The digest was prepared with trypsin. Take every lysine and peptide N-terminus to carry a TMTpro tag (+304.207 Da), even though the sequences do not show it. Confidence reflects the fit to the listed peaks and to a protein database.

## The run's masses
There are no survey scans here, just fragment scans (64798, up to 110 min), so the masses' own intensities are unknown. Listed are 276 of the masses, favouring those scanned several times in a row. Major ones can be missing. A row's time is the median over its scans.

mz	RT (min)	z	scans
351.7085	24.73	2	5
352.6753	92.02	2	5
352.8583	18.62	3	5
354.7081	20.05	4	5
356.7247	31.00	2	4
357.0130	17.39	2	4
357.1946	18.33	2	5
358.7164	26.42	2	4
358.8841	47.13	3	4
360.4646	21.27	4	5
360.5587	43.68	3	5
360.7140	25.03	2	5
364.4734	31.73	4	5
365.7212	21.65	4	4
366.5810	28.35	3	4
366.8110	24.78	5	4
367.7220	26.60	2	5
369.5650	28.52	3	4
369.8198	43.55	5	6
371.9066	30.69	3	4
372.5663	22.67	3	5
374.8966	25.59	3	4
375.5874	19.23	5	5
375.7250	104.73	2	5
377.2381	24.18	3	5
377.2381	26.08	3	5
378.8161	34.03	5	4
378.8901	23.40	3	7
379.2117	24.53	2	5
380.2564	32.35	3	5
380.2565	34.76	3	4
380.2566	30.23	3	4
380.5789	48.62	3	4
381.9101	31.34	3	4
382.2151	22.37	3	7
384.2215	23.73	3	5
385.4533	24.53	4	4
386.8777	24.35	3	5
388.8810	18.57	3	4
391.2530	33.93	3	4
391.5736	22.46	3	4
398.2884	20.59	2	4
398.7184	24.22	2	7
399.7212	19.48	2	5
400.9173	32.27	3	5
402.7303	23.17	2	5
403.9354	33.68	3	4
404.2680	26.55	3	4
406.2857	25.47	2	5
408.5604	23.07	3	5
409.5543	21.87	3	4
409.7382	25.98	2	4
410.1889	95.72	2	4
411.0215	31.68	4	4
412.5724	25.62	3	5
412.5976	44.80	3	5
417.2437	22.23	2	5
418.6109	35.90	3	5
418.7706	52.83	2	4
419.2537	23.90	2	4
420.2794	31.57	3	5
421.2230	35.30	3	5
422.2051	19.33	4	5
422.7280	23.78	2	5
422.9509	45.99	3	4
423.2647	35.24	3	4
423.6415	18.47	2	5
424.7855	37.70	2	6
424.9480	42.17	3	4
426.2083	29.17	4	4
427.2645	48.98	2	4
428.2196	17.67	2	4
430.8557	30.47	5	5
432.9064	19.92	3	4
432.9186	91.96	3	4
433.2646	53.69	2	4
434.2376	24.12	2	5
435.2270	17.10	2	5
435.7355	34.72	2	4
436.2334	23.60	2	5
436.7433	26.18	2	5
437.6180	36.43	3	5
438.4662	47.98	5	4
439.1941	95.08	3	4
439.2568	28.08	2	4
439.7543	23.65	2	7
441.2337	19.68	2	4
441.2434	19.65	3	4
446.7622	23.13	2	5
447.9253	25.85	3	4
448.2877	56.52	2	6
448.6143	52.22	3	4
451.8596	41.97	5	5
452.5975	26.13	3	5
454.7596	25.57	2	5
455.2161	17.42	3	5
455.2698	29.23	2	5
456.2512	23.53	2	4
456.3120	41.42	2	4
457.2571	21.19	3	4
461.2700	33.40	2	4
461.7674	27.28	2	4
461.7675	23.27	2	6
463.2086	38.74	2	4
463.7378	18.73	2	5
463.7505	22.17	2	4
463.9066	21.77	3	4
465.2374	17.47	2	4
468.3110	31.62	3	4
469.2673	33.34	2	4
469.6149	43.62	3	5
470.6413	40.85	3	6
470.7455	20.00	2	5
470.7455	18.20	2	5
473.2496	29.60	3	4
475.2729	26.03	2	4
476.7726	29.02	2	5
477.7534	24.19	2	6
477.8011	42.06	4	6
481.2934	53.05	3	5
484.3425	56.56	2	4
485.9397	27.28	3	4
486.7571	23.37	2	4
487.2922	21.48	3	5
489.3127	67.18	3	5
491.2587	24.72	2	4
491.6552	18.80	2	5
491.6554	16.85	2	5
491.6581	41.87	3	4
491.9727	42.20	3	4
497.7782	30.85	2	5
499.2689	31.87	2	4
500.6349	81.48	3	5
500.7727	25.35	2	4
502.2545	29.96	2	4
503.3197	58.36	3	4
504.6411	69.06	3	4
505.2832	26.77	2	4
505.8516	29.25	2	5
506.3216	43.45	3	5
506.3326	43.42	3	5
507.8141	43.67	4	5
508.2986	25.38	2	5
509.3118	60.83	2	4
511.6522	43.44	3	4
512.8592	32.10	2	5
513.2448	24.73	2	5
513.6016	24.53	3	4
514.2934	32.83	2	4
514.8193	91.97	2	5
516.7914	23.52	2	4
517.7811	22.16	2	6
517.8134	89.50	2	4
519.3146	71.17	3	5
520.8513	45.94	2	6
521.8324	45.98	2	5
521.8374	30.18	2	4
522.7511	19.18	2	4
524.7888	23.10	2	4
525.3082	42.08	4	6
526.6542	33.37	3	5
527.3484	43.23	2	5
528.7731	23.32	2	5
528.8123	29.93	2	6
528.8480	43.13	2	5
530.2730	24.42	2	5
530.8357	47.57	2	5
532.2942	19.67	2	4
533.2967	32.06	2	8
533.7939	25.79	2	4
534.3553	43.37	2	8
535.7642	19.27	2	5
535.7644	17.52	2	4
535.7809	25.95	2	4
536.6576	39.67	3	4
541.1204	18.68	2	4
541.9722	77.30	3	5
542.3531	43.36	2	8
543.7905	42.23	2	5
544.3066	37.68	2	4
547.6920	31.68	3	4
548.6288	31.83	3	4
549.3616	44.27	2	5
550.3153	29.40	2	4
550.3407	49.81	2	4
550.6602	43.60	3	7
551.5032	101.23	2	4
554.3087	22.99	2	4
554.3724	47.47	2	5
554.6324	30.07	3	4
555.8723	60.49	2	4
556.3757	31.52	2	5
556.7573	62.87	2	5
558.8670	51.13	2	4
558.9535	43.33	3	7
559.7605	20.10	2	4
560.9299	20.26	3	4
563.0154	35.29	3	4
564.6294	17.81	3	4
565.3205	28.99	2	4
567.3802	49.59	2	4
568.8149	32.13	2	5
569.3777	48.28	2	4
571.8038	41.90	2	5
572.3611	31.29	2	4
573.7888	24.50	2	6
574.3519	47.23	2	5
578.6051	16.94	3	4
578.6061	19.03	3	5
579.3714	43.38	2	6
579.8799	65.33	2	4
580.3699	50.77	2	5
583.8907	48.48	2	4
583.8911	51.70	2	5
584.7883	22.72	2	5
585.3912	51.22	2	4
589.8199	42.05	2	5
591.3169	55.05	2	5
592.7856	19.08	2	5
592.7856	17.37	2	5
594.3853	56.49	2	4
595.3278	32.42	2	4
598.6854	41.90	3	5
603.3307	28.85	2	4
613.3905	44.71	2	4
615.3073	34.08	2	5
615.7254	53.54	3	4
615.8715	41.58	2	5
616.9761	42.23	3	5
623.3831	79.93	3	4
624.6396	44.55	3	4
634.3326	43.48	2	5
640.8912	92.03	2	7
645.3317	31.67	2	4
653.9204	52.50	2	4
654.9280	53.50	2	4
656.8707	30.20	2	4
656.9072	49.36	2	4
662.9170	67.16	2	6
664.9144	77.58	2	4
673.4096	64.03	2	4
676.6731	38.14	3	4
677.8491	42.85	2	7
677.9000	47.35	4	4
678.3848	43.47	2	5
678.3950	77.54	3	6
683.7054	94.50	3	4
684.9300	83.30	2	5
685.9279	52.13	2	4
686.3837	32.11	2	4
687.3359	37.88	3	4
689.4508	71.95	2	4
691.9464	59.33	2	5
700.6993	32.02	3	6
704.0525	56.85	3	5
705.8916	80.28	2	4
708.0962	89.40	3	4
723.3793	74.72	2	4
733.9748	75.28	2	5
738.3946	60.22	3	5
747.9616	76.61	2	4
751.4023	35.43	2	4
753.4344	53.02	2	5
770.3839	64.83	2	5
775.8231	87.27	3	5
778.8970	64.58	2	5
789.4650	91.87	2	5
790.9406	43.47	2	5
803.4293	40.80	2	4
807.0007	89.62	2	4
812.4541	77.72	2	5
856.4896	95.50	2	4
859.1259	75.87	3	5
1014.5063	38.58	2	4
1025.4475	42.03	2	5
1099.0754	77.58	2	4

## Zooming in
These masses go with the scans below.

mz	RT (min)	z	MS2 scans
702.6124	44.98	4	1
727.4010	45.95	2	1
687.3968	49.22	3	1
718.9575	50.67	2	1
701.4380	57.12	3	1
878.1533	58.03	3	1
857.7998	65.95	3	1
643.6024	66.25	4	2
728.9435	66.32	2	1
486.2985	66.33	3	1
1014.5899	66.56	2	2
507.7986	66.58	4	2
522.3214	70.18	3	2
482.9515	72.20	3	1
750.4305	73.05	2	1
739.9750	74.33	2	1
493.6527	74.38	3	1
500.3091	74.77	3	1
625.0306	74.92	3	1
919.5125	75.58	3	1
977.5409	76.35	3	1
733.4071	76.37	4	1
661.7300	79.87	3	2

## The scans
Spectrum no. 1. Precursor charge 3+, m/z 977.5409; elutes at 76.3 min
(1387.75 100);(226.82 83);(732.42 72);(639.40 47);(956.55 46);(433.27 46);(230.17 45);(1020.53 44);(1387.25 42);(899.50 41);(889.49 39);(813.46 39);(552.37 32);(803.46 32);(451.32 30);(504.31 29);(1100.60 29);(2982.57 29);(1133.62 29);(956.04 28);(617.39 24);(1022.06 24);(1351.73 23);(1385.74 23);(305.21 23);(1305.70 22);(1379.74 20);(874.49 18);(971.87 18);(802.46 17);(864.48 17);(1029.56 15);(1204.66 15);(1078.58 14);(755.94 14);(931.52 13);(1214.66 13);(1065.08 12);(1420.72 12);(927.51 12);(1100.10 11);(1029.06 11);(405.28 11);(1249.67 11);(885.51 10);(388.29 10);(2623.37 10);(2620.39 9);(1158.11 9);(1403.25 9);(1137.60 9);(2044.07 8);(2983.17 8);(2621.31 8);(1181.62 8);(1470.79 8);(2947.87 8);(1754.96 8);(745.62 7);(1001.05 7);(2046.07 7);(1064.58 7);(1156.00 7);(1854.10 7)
Identified fragments:
  305.21 tag ion
  405.28 a_1
  433.27 b_1
  451.32 y_1
  504.31 b_2
  552.37 y_2
  617.39 b_3
  639.40 y_3
  732.42 b_4
  755.94 b_9(2+)
  802.46 y_4
  803.46 b_5
  813.46 b_10(2+)
  874.49 b_6
  889.49 y_5
  899.50 b_12(2+)
  931.52 b_7
  956.04 b_13(2+)
  956.55 b_13(2+) iso1
  971.87 precursor-17(3+)
  1020.53 y_6
  1029.06 y_13(2+)
  1064.58 y_14(2+)
  1065.08 b_15(2+)
  1078.58 b_8
  1100.10 y_15(2+)
  1100.60 y_15(2+) iso1
  1133.62 y_7
  1137.60 b_16-18(2+)
  1181.62 b_17-17(2+)
  1204.66 y_8
  1249.67 y_18(2+)
  1305.70 y_9
  1420.72 y_10
Match: QALDAAGFKDTAIMSYSTK, 99%

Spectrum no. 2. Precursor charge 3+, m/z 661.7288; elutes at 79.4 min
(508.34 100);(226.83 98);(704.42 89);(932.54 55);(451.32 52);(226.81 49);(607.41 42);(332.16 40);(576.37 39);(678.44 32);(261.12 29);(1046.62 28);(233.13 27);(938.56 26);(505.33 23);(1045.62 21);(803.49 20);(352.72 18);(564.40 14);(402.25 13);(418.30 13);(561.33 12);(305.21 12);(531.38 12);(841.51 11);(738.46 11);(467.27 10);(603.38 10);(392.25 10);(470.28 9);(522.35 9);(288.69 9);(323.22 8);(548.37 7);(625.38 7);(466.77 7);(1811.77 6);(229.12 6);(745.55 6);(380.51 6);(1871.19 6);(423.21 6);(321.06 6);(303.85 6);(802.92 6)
Identified fragments:
  229.12 int. VE
  233.13 int. PY-28
  261.12 int. PY
  305.21 tag ion
  332.16 int. PYA
  392.25 b_1
  451.32 y_1
  505.33 b_2
  508.34 y_2
  548.37 a_3
  576.37 b_3
  607.41 y_3
  678.44 y_4
  704.42 b_4
  803.49 b_5
  841.51 y_5
  932.54 b_6
  938.56 y_6
  1045.62 b_7
Match: SLAQVELPYAVGK, 99%

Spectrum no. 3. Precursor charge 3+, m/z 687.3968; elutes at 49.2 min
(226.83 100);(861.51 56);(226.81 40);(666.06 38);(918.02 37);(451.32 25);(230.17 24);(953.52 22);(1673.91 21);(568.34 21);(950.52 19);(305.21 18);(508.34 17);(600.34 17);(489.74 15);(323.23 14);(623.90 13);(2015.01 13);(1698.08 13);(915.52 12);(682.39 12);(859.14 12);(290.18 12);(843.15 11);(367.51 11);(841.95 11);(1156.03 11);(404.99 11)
Identified fragments: no assignments
Match: unassigned

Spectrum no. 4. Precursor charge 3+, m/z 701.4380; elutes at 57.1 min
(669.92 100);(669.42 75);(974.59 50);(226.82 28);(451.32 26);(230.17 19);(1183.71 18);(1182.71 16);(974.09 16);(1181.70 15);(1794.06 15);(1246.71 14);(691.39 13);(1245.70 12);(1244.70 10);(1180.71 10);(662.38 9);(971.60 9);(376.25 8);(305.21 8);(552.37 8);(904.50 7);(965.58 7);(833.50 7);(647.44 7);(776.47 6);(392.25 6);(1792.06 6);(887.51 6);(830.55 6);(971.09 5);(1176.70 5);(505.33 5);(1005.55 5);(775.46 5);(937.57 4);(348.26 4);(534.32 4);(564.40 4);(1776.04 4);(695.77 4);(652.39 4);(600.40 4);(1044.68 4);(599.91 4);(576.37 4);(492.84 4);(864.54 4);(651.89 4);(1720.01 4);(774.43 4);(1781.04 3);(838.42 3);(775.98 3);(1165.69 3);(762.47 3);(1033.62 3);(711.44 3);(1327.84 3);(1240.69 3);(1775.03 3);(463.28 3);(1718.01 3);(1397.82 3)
Identified fragments:
  305.21 tag ion
  348.26 a_1
  376.25 b_1
  451.32 y_1
  463.28 b_2
  492.84 y_3(2+)
  534.32 b_3
  552.37 y_2
  599.91 y_5(2+)
  600.40 y_5(2+) iso1
  662.38 b_4
  695.77 precursor-17(3+)
  775.46 b_5
  775.98 b_9(2+)
  904.50 b_6
  1005.55 b_7
  1327.84 y_6
Match: ASAQLETIKTK, 99%

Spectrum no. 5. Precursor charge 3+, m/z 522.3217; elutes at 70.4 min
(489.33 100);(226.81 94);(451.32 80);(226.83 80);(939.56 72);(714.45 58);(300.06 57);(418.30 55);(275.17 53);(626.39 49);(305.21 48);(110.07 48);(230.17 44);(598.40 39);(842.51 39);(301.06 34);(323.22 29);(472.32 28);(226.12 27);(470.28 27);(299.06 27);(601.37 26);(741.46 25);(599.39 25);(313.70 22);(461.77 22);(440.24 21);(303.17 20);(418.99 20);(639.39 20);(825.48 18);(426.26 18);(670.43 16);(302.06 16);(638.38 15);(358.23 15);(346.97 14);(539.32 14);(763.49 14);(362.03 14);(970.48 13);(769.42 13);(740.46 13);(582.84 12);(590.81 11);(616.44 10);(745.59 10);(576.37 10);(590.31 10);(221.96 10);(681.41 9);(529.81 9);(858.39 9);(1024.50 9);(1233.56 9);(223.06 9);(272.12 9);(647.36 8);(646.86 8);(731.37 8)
Identified fragments:
  110.07 immonium H
  226.12 int. PQ
  305.21 tag ion
  313.70 b_3(2+)
  418.30 b_1
  426.26 b_5(2+)
  461.77 y_8-17(2+)
  470.28 y_8(2+)
  472.32 y_4
  489.33 b_2
  529.81 y_9-18(2+)
  582.84 b_8(2+)
  598.40 a_3
  601.37 y_5
  626.39 b_3
  714.45 y_6
  825.48 y_7-17
  842.51 y_7
  939.56 y_8
Match: LAHPQLEALLR, 99%

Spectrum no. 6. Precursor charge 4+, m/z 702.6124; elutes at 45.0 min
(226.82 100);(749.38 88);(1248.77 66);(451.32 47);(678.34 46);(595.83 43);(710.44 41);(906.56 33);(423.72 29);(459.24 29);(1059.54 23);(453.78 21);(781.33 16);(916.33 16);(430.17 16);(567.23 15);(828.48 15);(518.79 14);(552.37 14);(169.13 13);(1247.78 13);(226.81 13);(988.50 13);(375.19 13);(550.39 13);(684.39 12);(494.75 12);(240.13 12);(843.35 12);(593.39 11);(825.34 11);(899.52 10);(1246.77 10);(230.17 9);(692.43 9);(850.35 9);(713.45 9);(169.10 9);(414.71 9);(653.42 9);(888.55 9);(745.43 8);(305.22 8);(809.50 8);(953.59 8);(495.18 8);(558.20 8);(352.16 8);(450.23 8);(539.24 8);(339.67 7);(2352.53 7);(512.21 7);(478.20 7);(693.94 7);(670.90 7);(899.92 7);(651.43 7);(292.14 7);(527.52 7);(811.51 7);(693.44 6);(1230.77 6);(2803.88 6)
Identified fragments:
  240.13 int. APA
  305.22 tag ion
  451.32 y_1
  453.78 y_6(2+)
  512.21 int. PGNNE
  552.37 y_2
  653.42 y_3
  678.34 b_4
  692.43 y_4-18
  710.44 y_4
  749.38 b_5
  809.50 y_5
  888.55 y_6-18
  906.56 y_6
  988.50 b_8
  1059.54 b_9
Match: NSGDAPAAAPGNNETTEPVGTTK, 90%

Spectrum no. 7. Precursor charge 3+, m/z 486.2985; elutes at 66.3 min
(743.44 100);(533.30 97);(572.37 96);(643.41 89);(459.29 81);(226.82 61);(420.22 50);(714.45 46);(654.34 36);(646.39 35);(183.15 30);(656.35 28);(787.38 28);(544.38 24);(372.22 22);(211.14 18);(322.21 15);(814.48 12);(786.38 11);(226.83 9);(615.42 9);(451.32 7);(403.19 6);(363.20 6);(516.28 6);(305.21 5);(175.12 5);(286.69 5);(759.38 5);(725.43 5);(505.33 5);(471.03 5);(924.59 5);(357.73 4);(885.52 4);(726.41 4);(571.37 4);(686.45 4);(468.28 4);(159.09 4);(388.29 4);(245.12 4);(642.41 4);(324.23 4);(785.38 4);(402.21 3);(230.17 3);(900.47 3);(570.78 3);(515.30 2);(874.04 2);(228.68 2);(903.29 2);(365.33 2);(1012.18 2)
Identified fragments:
  175.12 y_1
  183.15 int. PI-28
  211.14 int. PI
  245.12 y_2-17
  305.21 tag ion
  324.23 int. PII
  363.20 y_3
  372.22 y_7(2+)
  402.21 y_4-18
  403.19 y_4-17
  420.22 y_4
  459.29 b_2
  515.30 y_5-18
  516.28 y_5-17
  533.30 y_5
  544.38 a_3
  572.37 b_3
  615.42 a_4
  643.41 b_4
  646.39 y_6
  686.45 a_5
  714.45 b_5
  725.43 y_7-18
  726.41 y_7-17
  743.44 y_7
  814.48 y_8
  885.52 y_9
  924.59 b_7
Match: PGIAAPIIGTSR, 99%

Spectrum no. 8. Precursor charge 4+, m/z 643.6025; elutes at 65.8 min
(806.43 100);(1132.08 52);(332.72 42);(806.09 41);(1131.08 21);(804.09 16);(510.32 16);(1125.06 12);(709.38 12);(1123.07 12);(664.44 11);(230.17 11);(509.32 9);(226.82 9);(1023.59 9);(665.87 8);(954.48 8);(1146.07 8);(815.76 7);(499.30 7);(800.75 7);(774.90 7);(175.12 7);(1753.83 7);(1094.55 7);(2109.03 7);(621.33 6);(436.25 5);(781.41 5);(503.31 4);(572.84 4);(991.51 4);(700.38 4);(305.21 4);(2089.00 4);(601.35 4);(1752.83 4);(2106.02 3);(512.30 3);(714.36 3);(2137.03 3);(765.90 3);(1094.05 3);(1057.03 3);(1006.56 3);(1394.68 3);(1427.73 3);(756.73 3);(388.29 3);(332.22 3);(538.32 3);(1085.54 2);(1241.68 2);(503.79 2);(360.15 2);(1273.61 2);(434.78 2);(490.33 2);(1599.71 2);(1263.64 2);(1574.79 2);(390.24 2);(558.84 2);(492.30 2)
Identified fragments:
  175.12 y_1
  305.21 tag ion
  332.72 y_3(2+)
  360.15 int. PFD
  390.24 y_4(2+)
  434.78 b_2(2+)
  436.25 b_1
  499.30 b_3(2+)
  503.79 y_6-17(2+)
  512.30 y_6(2+)
  572.84 b_4(2+)
  601.35 b_5(2+)
  621.33 y_8(2+)
  664.44 y_3
  665.87 b_6(2+)
  700.38 b_7-18(2+)
  709.38 b_7(2+)
  714.36 y_10(2+)
  765.90 b_8-18(2+)
  774.90 b_8(2+)
  954.48 b_11(2+)
  1006.56 y_6-17
  1023.59 y_6
  1427.73 y_10
  1574.79 y_11
Match: MKEFGESMPFDGKR, 99%

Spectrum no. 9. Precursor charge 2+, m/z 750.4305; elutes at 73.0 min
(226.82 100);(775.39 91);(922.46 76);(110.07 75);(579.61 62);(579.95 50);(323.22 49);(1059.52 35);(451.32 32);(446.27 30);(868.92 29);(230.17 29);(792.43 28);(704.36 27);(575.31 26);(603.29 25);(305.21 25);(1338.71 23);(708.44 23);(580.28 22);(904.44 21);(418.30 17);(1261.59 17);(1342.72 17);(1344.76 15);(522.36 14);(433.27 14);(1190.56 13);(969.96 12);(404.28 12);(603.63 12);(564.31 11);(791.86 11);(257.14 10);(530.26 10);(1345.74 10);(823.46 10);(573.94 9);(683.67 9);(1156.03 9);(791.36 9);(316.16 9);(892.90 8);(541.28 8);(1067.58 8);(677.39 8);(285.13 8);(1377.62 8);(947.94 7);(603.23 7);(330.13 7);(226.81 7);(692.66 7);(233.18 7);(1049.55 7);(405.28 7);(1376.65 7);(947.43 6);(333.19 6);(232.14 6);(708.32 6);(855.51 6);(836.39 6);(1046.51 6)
Identified fragments:
  305.21 tag ion
  405.28 a_1
  433.27 b_1
  451.32 y_1
  522.36 y_2
  564.31 b_2
  677.39 b_3
  708.44 y_3
  775.39 b_4-17
  792.43 b_4
  823.46 y_4
  1049.55 b_6
  1067.58 y_6
Match: QMLDWAK, 99%

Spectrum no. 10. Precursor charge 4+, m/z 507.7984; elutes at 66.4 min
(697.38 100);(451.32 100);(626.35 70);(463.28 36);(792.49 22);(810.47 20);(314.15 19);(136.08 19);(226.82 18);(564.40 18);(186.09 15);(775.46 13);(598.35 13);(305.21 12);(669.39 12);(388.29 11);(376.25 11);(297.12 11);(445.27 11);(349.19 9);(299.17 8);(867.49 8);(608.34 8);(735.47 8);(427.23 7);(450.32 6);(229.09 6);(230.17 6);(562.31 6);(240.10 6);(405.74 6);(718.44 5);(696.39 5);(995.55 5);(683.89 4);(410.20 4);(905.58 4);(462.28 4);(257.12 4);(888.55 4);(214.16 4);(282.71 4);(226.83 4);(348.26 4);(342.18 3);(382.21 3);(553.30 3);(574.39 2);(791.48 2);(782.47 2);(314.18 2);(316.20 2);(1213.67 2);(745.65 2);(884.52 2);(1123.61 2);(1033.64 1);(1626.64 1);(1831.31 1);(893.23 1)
Identified fragments:
  136.08 immonium Y
  186.09 int. GQ
  229.09 int. GGN
  257.12 int. QQ
  282.71 y_2(2+)
  299.17 int. IGQ
  305.21 tag ion
  314.15 int. GQQ
  342.18 int. IGGN
  348.26 a_1
  376.25 b_1
  427.23 int. IGQQ
  445.27 b_2-18
  451.32 y_1
  463.28 b_2
  564.40 y_2
  598.35 a_3
  608.34 b_3-18
  626.35 b_3
  669.39 a_4
  697.38 b_4
  718.44 y_4-17
  735.47 y_4
  775.46 y_5-17
  782.47 a_5
  792.49 y_5
  810.47 b_5
  867.49 b_6
  888.55 y_6-17
  905.58 y_6
  995.55 b_7
  1033.64 y_7
  1123.61 b_8
Match: ASYAIGQQIGGNLK, 99%

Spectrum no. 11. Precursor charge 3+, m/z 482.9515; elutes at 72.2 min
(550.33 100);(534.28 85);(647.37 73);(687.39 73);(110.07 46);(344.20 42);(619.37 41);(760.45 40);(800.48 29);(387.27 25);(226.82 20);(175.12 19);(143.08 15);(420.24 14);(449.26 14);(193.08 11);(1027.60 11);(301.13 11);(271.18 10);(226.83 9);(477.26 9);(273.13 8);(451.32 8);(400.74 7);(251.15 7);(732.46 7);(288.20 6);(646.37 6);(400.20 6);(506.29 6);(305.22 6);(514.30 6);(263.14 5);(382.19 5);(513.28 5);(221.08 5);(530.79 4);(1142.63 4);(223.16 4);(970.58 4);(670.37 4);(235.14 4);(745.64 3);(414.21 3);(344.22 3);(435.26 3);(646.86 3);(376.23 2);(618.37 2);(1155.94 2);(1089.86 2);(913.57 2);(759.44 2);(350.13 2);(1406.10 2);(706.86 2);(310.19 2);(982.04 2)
Identified fragments:
  110.07 immonium H
  175.12 y_1
  223.16 int. LH-28
  235.14 int. YV-28
  251.15 int. LH
  263.14 int. YV
  271.18 y_2-17
  273.13 int. HY-28
  288.20 y_2
  301.13 int. HY
  305.22 tag ion
  344.20 y_5(2+)
  376.23 int. YVL
  387.27 y_3
  400.20 int. HYV
  400.74 y_6(2+)
  414.21 int. LHY
  420.24 b_1
  449.26 b_6(2+)
  477.26 b_2
  506.29 a_3
  513.28 int. LHYV
  514.30 y_9(2+)
  530.79 b_7(2+)
  534.28 b_3
  550.33 y_4
  619.37 a_4
  647.37 b_4
  670.37 y_5-17
  687.39 y_5
  732.46 a_5
  760.45 b_5
  800.48 y_6
  913.57 y_7
  970.58 y_8
  1027.60 y_9
Match: N[+0.9840]GGILHYVLR, 99%

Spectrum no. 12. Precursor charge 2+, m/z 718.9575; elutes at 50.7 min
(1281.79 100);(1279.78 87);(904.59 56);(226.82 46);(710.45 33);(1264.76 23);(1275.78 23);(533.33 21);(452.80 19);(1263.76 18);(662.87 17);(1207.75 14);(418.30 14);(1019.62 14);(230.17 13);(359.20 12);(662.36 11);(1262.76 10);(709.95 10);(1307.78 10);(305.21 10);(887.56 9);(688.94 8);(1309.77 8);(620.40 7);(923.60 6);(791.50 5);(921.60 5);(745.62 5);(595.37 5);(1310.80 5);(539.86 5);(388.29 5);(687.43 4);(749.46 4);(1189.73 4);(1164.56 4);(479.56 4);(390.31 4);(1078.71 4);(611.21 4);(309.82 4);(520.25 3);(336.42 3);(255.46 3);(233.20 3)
Identified fragments:
  305.21 tag ion
  359.20 y_3
  390.31 a_1
  418.30 b_1
  452.80 y_5(2+)
  533.33 b_2
  539.86 b_4(2+)
  709.95 precursor-18(2+)
  710.45 precursor-17(2+)
  791.50 y_4
  887.56 y_5-17
  904.59 y_5
  1019.62 y_6
  1078.71 b_4
Match: IDIKPSR, 90%

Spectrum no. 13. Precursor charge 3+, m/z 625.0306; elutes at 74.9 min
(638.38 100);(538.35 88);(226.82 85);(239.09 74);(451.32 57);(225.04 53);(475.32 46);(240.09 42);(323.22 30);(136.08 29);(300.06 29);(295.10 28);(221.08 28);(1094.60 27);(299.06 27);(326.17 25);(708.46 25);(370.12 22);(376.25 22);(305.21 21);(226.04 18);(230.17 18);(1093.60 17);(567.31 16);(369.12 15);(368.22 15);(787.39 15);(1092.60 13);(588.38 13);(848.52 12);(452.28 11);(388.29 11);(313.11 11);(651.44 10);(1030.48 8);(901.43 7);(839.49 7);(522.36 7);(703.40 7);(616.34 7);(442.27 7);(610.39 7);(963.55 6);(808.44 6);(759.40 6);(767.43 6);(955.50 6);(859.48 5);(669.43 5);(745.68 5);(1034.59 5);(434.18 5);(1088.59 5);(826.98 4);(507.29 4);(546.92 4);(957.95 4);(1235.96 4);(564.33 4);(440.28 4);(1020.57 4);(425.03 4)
Identified fragments:
  136.08 immonium Y
  305.21 tag ion
  326.17 int. PIN[+0.9840]
  376.25 b_1
  451.32 y_1
  475.32 b_2
  538.35 y_2
  610.39 a_3
  638.38 b_3
  651.44 y_3
  708.46 y_4
  839.49 y_5
  848.52 b_5
  963.55 b_6
Match: AVYPIN[+0.9840]AMGISK, 90%

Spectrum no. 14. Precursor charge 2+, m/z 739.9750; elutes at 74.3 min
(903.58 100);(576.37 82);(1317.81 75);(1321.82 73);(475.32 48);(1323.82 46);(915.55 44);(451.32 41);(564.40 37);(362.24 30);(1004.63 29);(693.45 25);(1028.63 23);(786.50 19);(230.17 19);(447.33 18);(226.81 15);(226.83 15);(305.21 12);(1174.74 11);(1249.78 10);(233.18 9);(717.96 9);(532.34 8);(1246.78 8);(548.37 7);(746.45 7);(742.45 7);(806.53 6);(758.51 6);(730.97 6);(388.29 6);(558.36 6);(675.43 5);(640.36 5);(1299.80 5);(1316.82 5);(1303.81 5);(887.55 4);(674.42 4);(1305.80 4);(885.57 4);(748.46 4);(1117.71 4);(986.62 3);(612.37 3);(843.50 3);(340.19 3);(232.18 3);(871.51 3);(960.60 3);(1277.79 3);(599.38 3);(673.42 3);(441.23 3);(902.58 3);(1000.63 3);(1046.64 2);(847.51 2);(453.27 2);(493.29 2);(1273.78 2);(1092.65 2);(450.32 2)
Identified fragments:
  305.21 tag ion
  340.19 int. PLE
  362.24 b_1
  441.23 int. TPLE
  447.33 a_2
  451.32 y_1
  453.27 int. PLEL
  475.32 b_2
  548.37 a_3
  558.36 b_3-18
  564.40 y_2
  576.37 b_3
  673.42 b_4
  675.43 y_3-18
  693.45 y_3
  730.97 precursor-18(2+)
  758.51 a_5
  786.50 b_5
  806.53 y_4
  885.57 y_5-18
  887.55 a_6
  903.58 y_5
  915.55 b_6
  986.62 y_6-18
  1000.63 a_7
  1004.63 y_6
  1028.63 b_7
  1117.71 y_7
Match: GITPLELK, 99%

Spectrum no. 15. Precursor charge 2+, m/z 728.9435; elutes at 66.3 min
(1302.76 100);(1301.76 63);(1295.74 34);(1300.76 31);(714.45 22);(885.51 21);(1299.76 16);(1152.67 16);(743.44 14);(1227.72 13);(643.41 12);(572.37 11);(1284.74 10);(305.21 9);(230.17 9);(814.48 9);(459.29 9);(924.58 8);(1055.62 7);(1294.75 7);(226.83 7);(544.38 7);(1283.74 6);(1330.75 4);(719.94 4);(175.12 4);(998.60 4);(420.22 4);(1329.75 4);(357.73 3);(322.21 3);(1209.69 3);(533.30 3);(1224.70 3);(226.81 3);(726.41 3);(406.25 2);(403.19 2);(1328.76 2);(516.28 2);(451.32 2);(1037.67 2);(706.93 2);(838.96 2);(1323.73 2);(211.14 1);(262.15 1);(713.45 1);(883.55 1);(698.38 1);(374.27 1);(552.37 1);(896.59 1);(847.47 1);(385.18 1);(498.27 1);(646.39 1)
Same neutral mass as scan 7, at another charge and at about the same time. Recurring here: that scan's b_7, y_1, y_4, y_5, y_6, y_7, y_8 and y_9.
Identified fragments:
  175.12 y_1
  262.15 y_2
  305.21 tag ion
  374.27 a_1
  403.19 y_4-17
  420.22 y_4
  459.29 b_2
  516.28 y_5-17
  533.30 y_5
  544.38 a_3
  572.37 b_3
  643.41 b_4
  646.39 y_6
  714.45 b_5
  719.94 precursor-18(2+)
  726.41 y_7-17
  743.44 y_7
  814.48 y_8
  885.51 y_9
  924.58 b_7
  998.60 y_10
  1037.67 b_8
  1055.62 y_11
Match: PGIAAPIIGTSR, 99%

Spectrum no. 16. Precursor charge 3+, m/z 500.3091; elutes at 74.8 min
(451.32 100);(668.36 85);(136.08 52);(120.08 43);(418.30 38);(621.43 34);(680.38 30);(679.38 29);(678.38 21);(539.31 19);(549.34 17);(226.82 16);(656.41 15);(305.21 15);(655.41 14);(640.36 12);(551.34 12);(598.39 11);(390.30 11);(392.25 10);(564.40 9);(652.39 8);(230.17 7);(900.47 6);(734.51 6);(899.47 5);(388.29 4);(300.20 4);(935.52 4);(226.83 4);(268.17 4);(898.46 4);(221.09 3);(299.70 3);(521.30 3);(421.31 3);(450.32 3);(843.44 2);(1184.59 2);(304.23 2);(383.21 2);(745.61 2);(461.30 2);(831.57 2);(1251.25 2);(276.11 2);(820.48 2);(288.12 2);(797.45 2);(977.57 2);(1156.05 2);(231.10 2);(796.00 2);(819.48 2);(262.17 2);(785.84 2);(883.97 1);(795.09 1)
Identified fragments:
  120.08 immonium F
  268.17 int. PLG
  305.21 tag ion
  392.25 b_1
  451.32 y_1
  521.30 b_2-18
  539.31 b_2
  564.40 y_2
  621.43 y_3
  640.36 a_3
  668.36 b_3
  734.51 y_4
  831.57 y_5
  935.52 b_6
Match: SFEPLGLK, 99%

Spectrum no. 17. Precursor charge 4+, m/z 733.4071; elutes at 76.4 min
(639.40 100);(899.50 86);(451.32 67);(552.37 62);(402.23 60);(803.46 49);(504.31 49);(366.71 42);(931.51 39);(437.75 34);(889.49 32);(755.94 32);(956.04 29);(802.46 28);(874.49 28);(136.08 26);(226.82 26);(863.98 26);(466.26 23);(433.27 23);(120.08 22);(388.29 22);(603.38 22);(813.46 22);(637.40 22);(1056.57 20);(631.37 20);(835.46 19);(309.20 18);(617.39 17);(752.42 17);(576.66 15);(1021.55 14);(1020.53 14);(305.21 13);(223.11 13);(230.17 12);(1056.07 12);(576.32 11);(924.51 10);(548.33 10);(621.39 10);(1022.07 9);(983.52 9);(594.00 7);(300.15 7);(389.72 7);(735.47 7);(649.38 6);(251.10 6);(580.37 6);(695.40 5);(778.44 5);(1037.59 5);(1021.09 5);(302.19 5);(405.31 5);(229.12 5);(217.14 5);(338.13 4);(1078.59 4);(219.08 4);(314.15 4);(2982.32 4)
The same neutral mass as scan 1, at another charge and at about the same time. The peaks in common include scan 1's b_12(2+), b_13(2+), y_1, y_2, y_3, y_4, y_5 and y_6.
Identified fragments:
  120.08 immonium F
  136.08 immonium Y
  219.08 int. MS
  223.11 int. SY-28
  229.12 int. LD
  251.10 int. SY
  300.15 int. ALD
  305.21 tag ion
  338.13 int. SYS
  433.27 b_1
  451.32 y_1
  504.31 b_2
  548.33 int. KD
  552.37 y_2
  580.37 int. FK
  617.39 b_3
  621.39 y_3-18
  631.37 int. KDT-18
  637.40 int. GFK
  639.40 y_3
  649.38 int. KDT
  695.40 int. FKD
  752.42 int. GFKD
  755.94 b_9(2+)
  802.46 y_4
  803.46 b_5
  813.46 b_10(2+)
  863.98 b_11(2+)
  874.49 b_6
  889.49 y_5
  899.50 b_12(2+)
  931.51 b_7
  956.04 b_13(2+)
  1020.53 y_6
  1056.07 b_15-18(2+)
  1056.57 b_15-17(2+)
  1078.59 b_8
Match: QALDAAGFKDTAIMSYSTK, 99%

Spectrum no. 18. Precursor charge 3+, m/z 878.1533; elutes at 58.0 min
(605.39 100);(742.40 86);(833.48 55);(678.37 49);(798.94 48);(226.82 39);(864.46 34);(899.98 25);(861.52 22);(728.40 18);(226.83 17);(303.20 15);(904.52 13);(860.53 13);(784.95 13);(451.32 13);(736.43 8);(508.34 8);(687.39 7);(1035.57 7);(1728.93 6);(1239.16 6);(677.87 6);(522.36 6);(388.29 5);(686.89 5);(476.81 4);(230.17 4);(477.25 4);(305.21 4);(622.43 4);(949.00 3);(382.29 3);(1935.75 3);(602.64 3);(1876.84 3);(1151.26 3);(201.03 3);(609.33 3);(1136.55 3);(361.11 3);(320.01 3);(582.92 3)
Identified fragments:
  303.20 y_3(2+)
  305.21 tag ion
  451.32 y_1
  476.81 b_4(2+)
  508.34 y_2
  605.39 y_3
  678.37 b_9(2+)
  736.43 y_4
  742.40 b_10(2+)
  798.94 b_11(2+)
  833.48 y_5
  864.46 b_12(2+)
  899.98 b_13(2+)
  904.52 y_6
  1035.57 y_7
Match: KGGTGGSSDQIMAPMPGK as its M+1 isotope, 95%

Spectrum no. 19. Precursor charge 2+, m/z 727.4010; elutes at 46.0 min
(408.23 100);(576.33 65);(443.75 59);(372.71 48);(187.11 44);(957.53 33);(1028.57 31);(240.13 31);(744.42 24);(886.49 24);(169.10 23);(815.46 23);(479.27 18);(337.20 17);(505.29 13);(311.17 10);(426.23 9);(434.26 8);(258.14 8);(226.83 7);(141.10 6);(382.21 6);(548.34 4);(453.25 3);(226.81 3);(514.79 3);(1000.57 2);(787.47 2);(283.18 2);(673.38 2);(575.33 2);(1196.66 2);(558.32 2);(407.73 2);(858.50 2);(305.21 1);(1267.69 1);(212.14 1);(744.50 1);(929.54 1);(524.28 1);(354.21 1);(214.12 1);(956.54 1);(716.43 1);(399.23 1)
Identified fragments:
  169.10 y_2-18
  187.11 y_2
  214.12 int. AAA
  240.13 y_3-18
  258.14 y_3
  305.21 tag ion
  311.17 y_4-18
  382.21 int. PAAAA
  426.23 y_5
  434.26 b_1
  453.25 int. PAAAAA
  505.29 b_2
  548.34 a_3
  558.32 b_3-18
  576.33 b_3
  673.38 b_4
  716.43 a_5
  744.42 b_5
  787.47 a_6
  815.46 b_6
  858.50 a_7
  886.49 b_7
  929.54 a_8
  957.53 b_8
  1000.57 a_9
  1028.57 b_9
  1196.66 b_11
  1267.69 b_12
Match: EAAPAAAAAPAAPA, 99%

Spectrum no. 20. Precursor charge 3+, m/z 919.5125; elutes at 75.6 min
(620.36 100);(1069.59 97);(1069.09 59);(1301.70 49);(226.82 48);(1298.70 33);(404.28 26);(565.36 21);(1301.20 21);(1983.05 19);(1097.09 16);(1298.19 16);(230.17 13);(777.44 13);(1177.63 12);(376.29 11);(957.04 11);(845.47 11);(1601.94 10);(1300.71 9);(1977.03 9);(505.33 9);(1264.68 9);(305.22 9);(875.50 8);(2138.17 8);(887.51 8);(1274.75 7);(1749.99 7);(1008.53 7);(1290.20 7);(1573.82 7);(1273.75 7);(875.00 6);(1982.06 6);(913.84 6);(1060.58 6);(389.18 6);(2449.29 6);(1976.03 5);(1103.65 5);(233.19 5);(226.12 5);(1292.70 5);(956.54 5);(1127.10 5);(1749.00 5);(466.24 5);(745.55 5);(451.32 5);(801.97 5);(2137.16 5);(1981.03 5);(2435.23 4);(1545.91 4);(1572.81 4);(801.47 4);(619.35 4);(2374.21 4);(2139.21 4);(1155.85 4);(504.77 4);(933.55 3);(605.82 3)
Identified fragments:
  305.22 tag ion
  376.29 a_1
  389.18 int. PQY
  404.28 b_1
  451.32 y_1
  505.33 b_2
  565.36 y_2
  620.36 b_3
  777.44 y_4
  801.47 y_13(2+)
  801.97 y_13(2+) iso1
  845.47 b_5
  875.00 y_14(2+)
  875.50 y_14(2+) iso1
  913.84 precursor-17(3+)
  933.55 y_5
  956.54 y_15(2+)
  957.04 y_15(2+) iso1
  1008.53 b_6
  1060.58 y_17-17(2+)
  1069.09 y_17(2+)
  1069.59 y_17(2+) iso1
  1103.65 y_7
  1273.75 y_9
  1274.75 y_9 iso1
  1601.94 y_13
  1749.00 y_14
  2137.16 y_17
  2138.17 y_17 iso1
Match: VTDPQYFGTGLGIAVRPDNK, 99%

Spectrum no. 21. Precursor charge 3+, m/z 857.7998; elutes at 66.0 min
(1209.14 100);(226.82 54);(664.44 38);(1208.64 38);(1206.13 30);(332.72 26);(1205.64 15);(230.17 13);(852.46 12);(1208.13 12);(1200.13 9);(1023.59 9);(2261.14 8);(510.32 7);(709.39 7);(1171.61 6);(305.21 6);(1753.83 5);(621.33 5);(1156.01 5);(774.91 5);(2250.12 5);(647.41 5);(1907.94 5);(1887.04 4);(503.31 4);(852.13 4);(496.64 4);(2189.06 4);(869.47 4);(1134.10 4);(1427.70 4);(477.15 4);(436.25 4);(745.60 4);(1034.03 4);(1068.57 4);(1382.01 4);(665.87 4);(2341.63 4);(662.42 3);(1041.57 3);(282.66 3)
Same neutral mass as scan 8, in a different charge state and at about the same time. Shared peaks include that scan's b_1, b_6(2+), b_7(2+), b_8(2+), y_3, y_3(2+), y_6 and y_8(2+).
Identified fragments:
  305.21 tag ion
  332.72 y_3(2+)
  436.25 b_1
  621.33 y_8(2+)
  647.41 y_3-17
  664.44 y_3
  665.87 b_6(2+)
  709.39 b_7(2+)
  774.91 b_8(2+)
  852.13 precursor-17(3+)
  1023.59 y_6
  1068.57 y_13(2+)
  1907.94 b_11
Match: MKEFGESMPFDGKR, 90%

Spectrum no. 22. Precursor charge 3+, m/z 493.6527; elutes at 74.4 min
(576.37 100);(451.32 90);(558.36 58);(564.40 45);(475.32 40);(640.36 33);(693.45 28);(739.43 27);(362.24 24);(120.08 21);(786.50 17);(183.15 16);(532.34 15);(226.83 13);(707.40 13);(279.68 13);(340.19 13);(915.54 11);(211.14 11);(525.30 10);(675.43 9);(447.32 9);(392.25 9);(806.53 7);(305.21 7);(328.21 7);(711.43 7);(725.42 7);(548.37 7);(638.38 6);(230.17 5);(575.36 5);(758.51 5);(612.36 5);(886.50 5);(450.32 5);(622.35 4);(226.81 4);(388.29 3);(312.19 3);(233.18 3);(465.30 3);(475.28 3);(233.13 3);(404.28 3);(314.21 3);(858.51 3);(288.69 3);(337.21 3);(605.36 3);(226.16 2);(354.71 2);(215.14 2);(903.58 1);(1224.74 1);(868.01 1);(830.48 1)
The same neutral mass as scan 14, at another charge and at about the same time. Recurring here: that scan's b_3, b_5, b_6, y_1, y_2, y_3, y_4 and y_5.
Identified fragments:
  183.15 int. PL-28
  211.14 int. PL
  215.14 int. IT
  226.16 y_1(2+)
  305.21 tag ion
  312.19 int. ITP
  340.19 int. PLE
  362.24 b_1
  447.32 a_2
  451.32 y_1
  475.32 b_2
  548.37 a_3
  558.36 b_3-18
  564.40 y_2
  576.37 b_3
  675.43 y_3-18
  693.45 y_3
  758.51 a_5
  786.50 b_5
  806.53 y_4
  903.58 y_5
  915.54 b_6
Match: GITPLELK, 99%

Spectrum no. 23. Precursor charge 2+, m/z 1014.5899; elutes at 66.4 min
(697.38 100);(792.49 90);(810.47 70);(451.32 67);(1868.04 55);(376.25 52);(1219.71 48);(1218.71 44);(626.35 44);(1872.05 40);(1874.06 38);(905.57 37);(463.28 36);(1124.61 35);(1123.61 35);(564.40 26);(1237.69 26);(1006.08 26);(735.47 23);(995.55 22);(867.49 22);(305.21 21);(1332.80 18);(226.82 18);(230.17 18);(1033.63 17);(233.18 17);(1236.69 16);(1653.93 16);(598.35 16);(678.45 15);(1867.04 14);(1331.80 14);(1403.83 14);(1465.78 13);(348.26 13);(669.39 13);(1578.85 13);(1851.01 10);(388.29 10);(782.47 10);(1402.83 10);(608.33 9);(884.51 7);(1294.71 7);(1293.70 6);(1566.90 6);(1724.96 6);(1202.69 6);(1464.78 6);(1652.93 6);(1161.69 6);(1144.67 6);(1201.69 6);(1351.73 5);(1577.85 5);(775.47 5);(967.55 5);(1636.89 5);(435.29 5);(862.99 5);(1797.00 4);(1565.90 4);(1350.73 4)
The same neutral mass as scan 10, at another charge and at about the same time. Recurring here: scan 10's b_7, b_8, y_1, y_2, y_4, y_5, y_6 and y_7.
Identified fragments:
  305.21 tag ion
  348.26 a_1
  376.25 b_1
  435.29 a_2
  451.32 y_1
  463.28 b_2
  564.40 y_2
  598.35 a_3
  608.33 b_3-18
  626.35 b_3
  669.39 a_4
  678.45 y_3
  697.38 b_4
  735.47 y_4
  775.47 y_5-17
  782.47 a_5
  792.49 y_5
  810.47 b_5
  867.49 b_6
  905.57 y_6
  967.55 a_7
  995.55 b_7
  1006.08 precursor-17(2+)
  1033.63 y_7
  1123.61 b_8
  1124.61 b_8 iso1
  1144.67 y_8-17
  1161.69 y_8
  1201.69 y_9-17
  1202.69 y_9-17 iso1
  1218.71 y_9
  1219.71 y_9 iso1
  1236.69 b_9
  1293.70 b_10
  1294.71 b_10 iso1
  1331.80 y_10
  1332.80 y_10 iso1
  1350.73 b_11
  1351.73 b_11 iso1
  1402.83 y_11
  1403.83 y_11 iso1
  1464.78 b_12
  1565.90 y_12
  1566.90 y_12 iso1
  1577.85 b_13
  1652.93 y_13
Match: ASYAIGQQIGGNLK, 99%

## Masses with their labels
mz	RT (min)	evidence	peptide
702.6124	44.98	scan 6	NSGDAPAAAPGNNETTEPVGTTK
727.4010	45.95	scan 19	EAAPAAAAAPAAPA
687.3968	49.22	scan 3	no label
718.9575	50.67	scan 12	IDIKPSR
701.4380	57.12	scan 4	ASAQLETIKTK
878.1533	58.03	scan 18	KGGTGGSSDQIMAPMPGK as its M+1 isotope
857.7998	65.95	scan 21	MKEFGESMPFDGKR
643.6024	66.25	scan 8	MKEFGESMPFDGKR
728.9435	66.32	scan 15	PGIAAPIIGTSR
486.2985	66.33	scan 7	PGIAAPIIGTSR
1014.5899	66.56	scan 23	ASYAIGQQIGGNLK
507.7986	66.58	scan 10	ASYAIGQQIGGNLK
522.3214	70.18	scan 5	LAHPQLEALLR
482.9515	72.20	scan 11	N[+0.9840]GGILHYVLR
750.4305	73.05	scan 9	QMLDWAK
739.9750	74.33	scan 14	GITPLELK
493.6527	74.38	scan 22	GITPLELK
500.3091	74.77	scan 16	SFEPLGLK
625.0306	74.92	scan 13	AVYPIN[+0.9840]AMGISK
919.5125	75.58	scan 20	VTDPQYFGTGLGIAVRPDNK
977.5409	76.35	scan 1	QALDAAGFKDTAIMSYSTK
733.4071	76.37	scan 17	QALDAAGFKDTAIMSYSTK
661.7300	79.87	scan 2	SLAQVELPYAVGK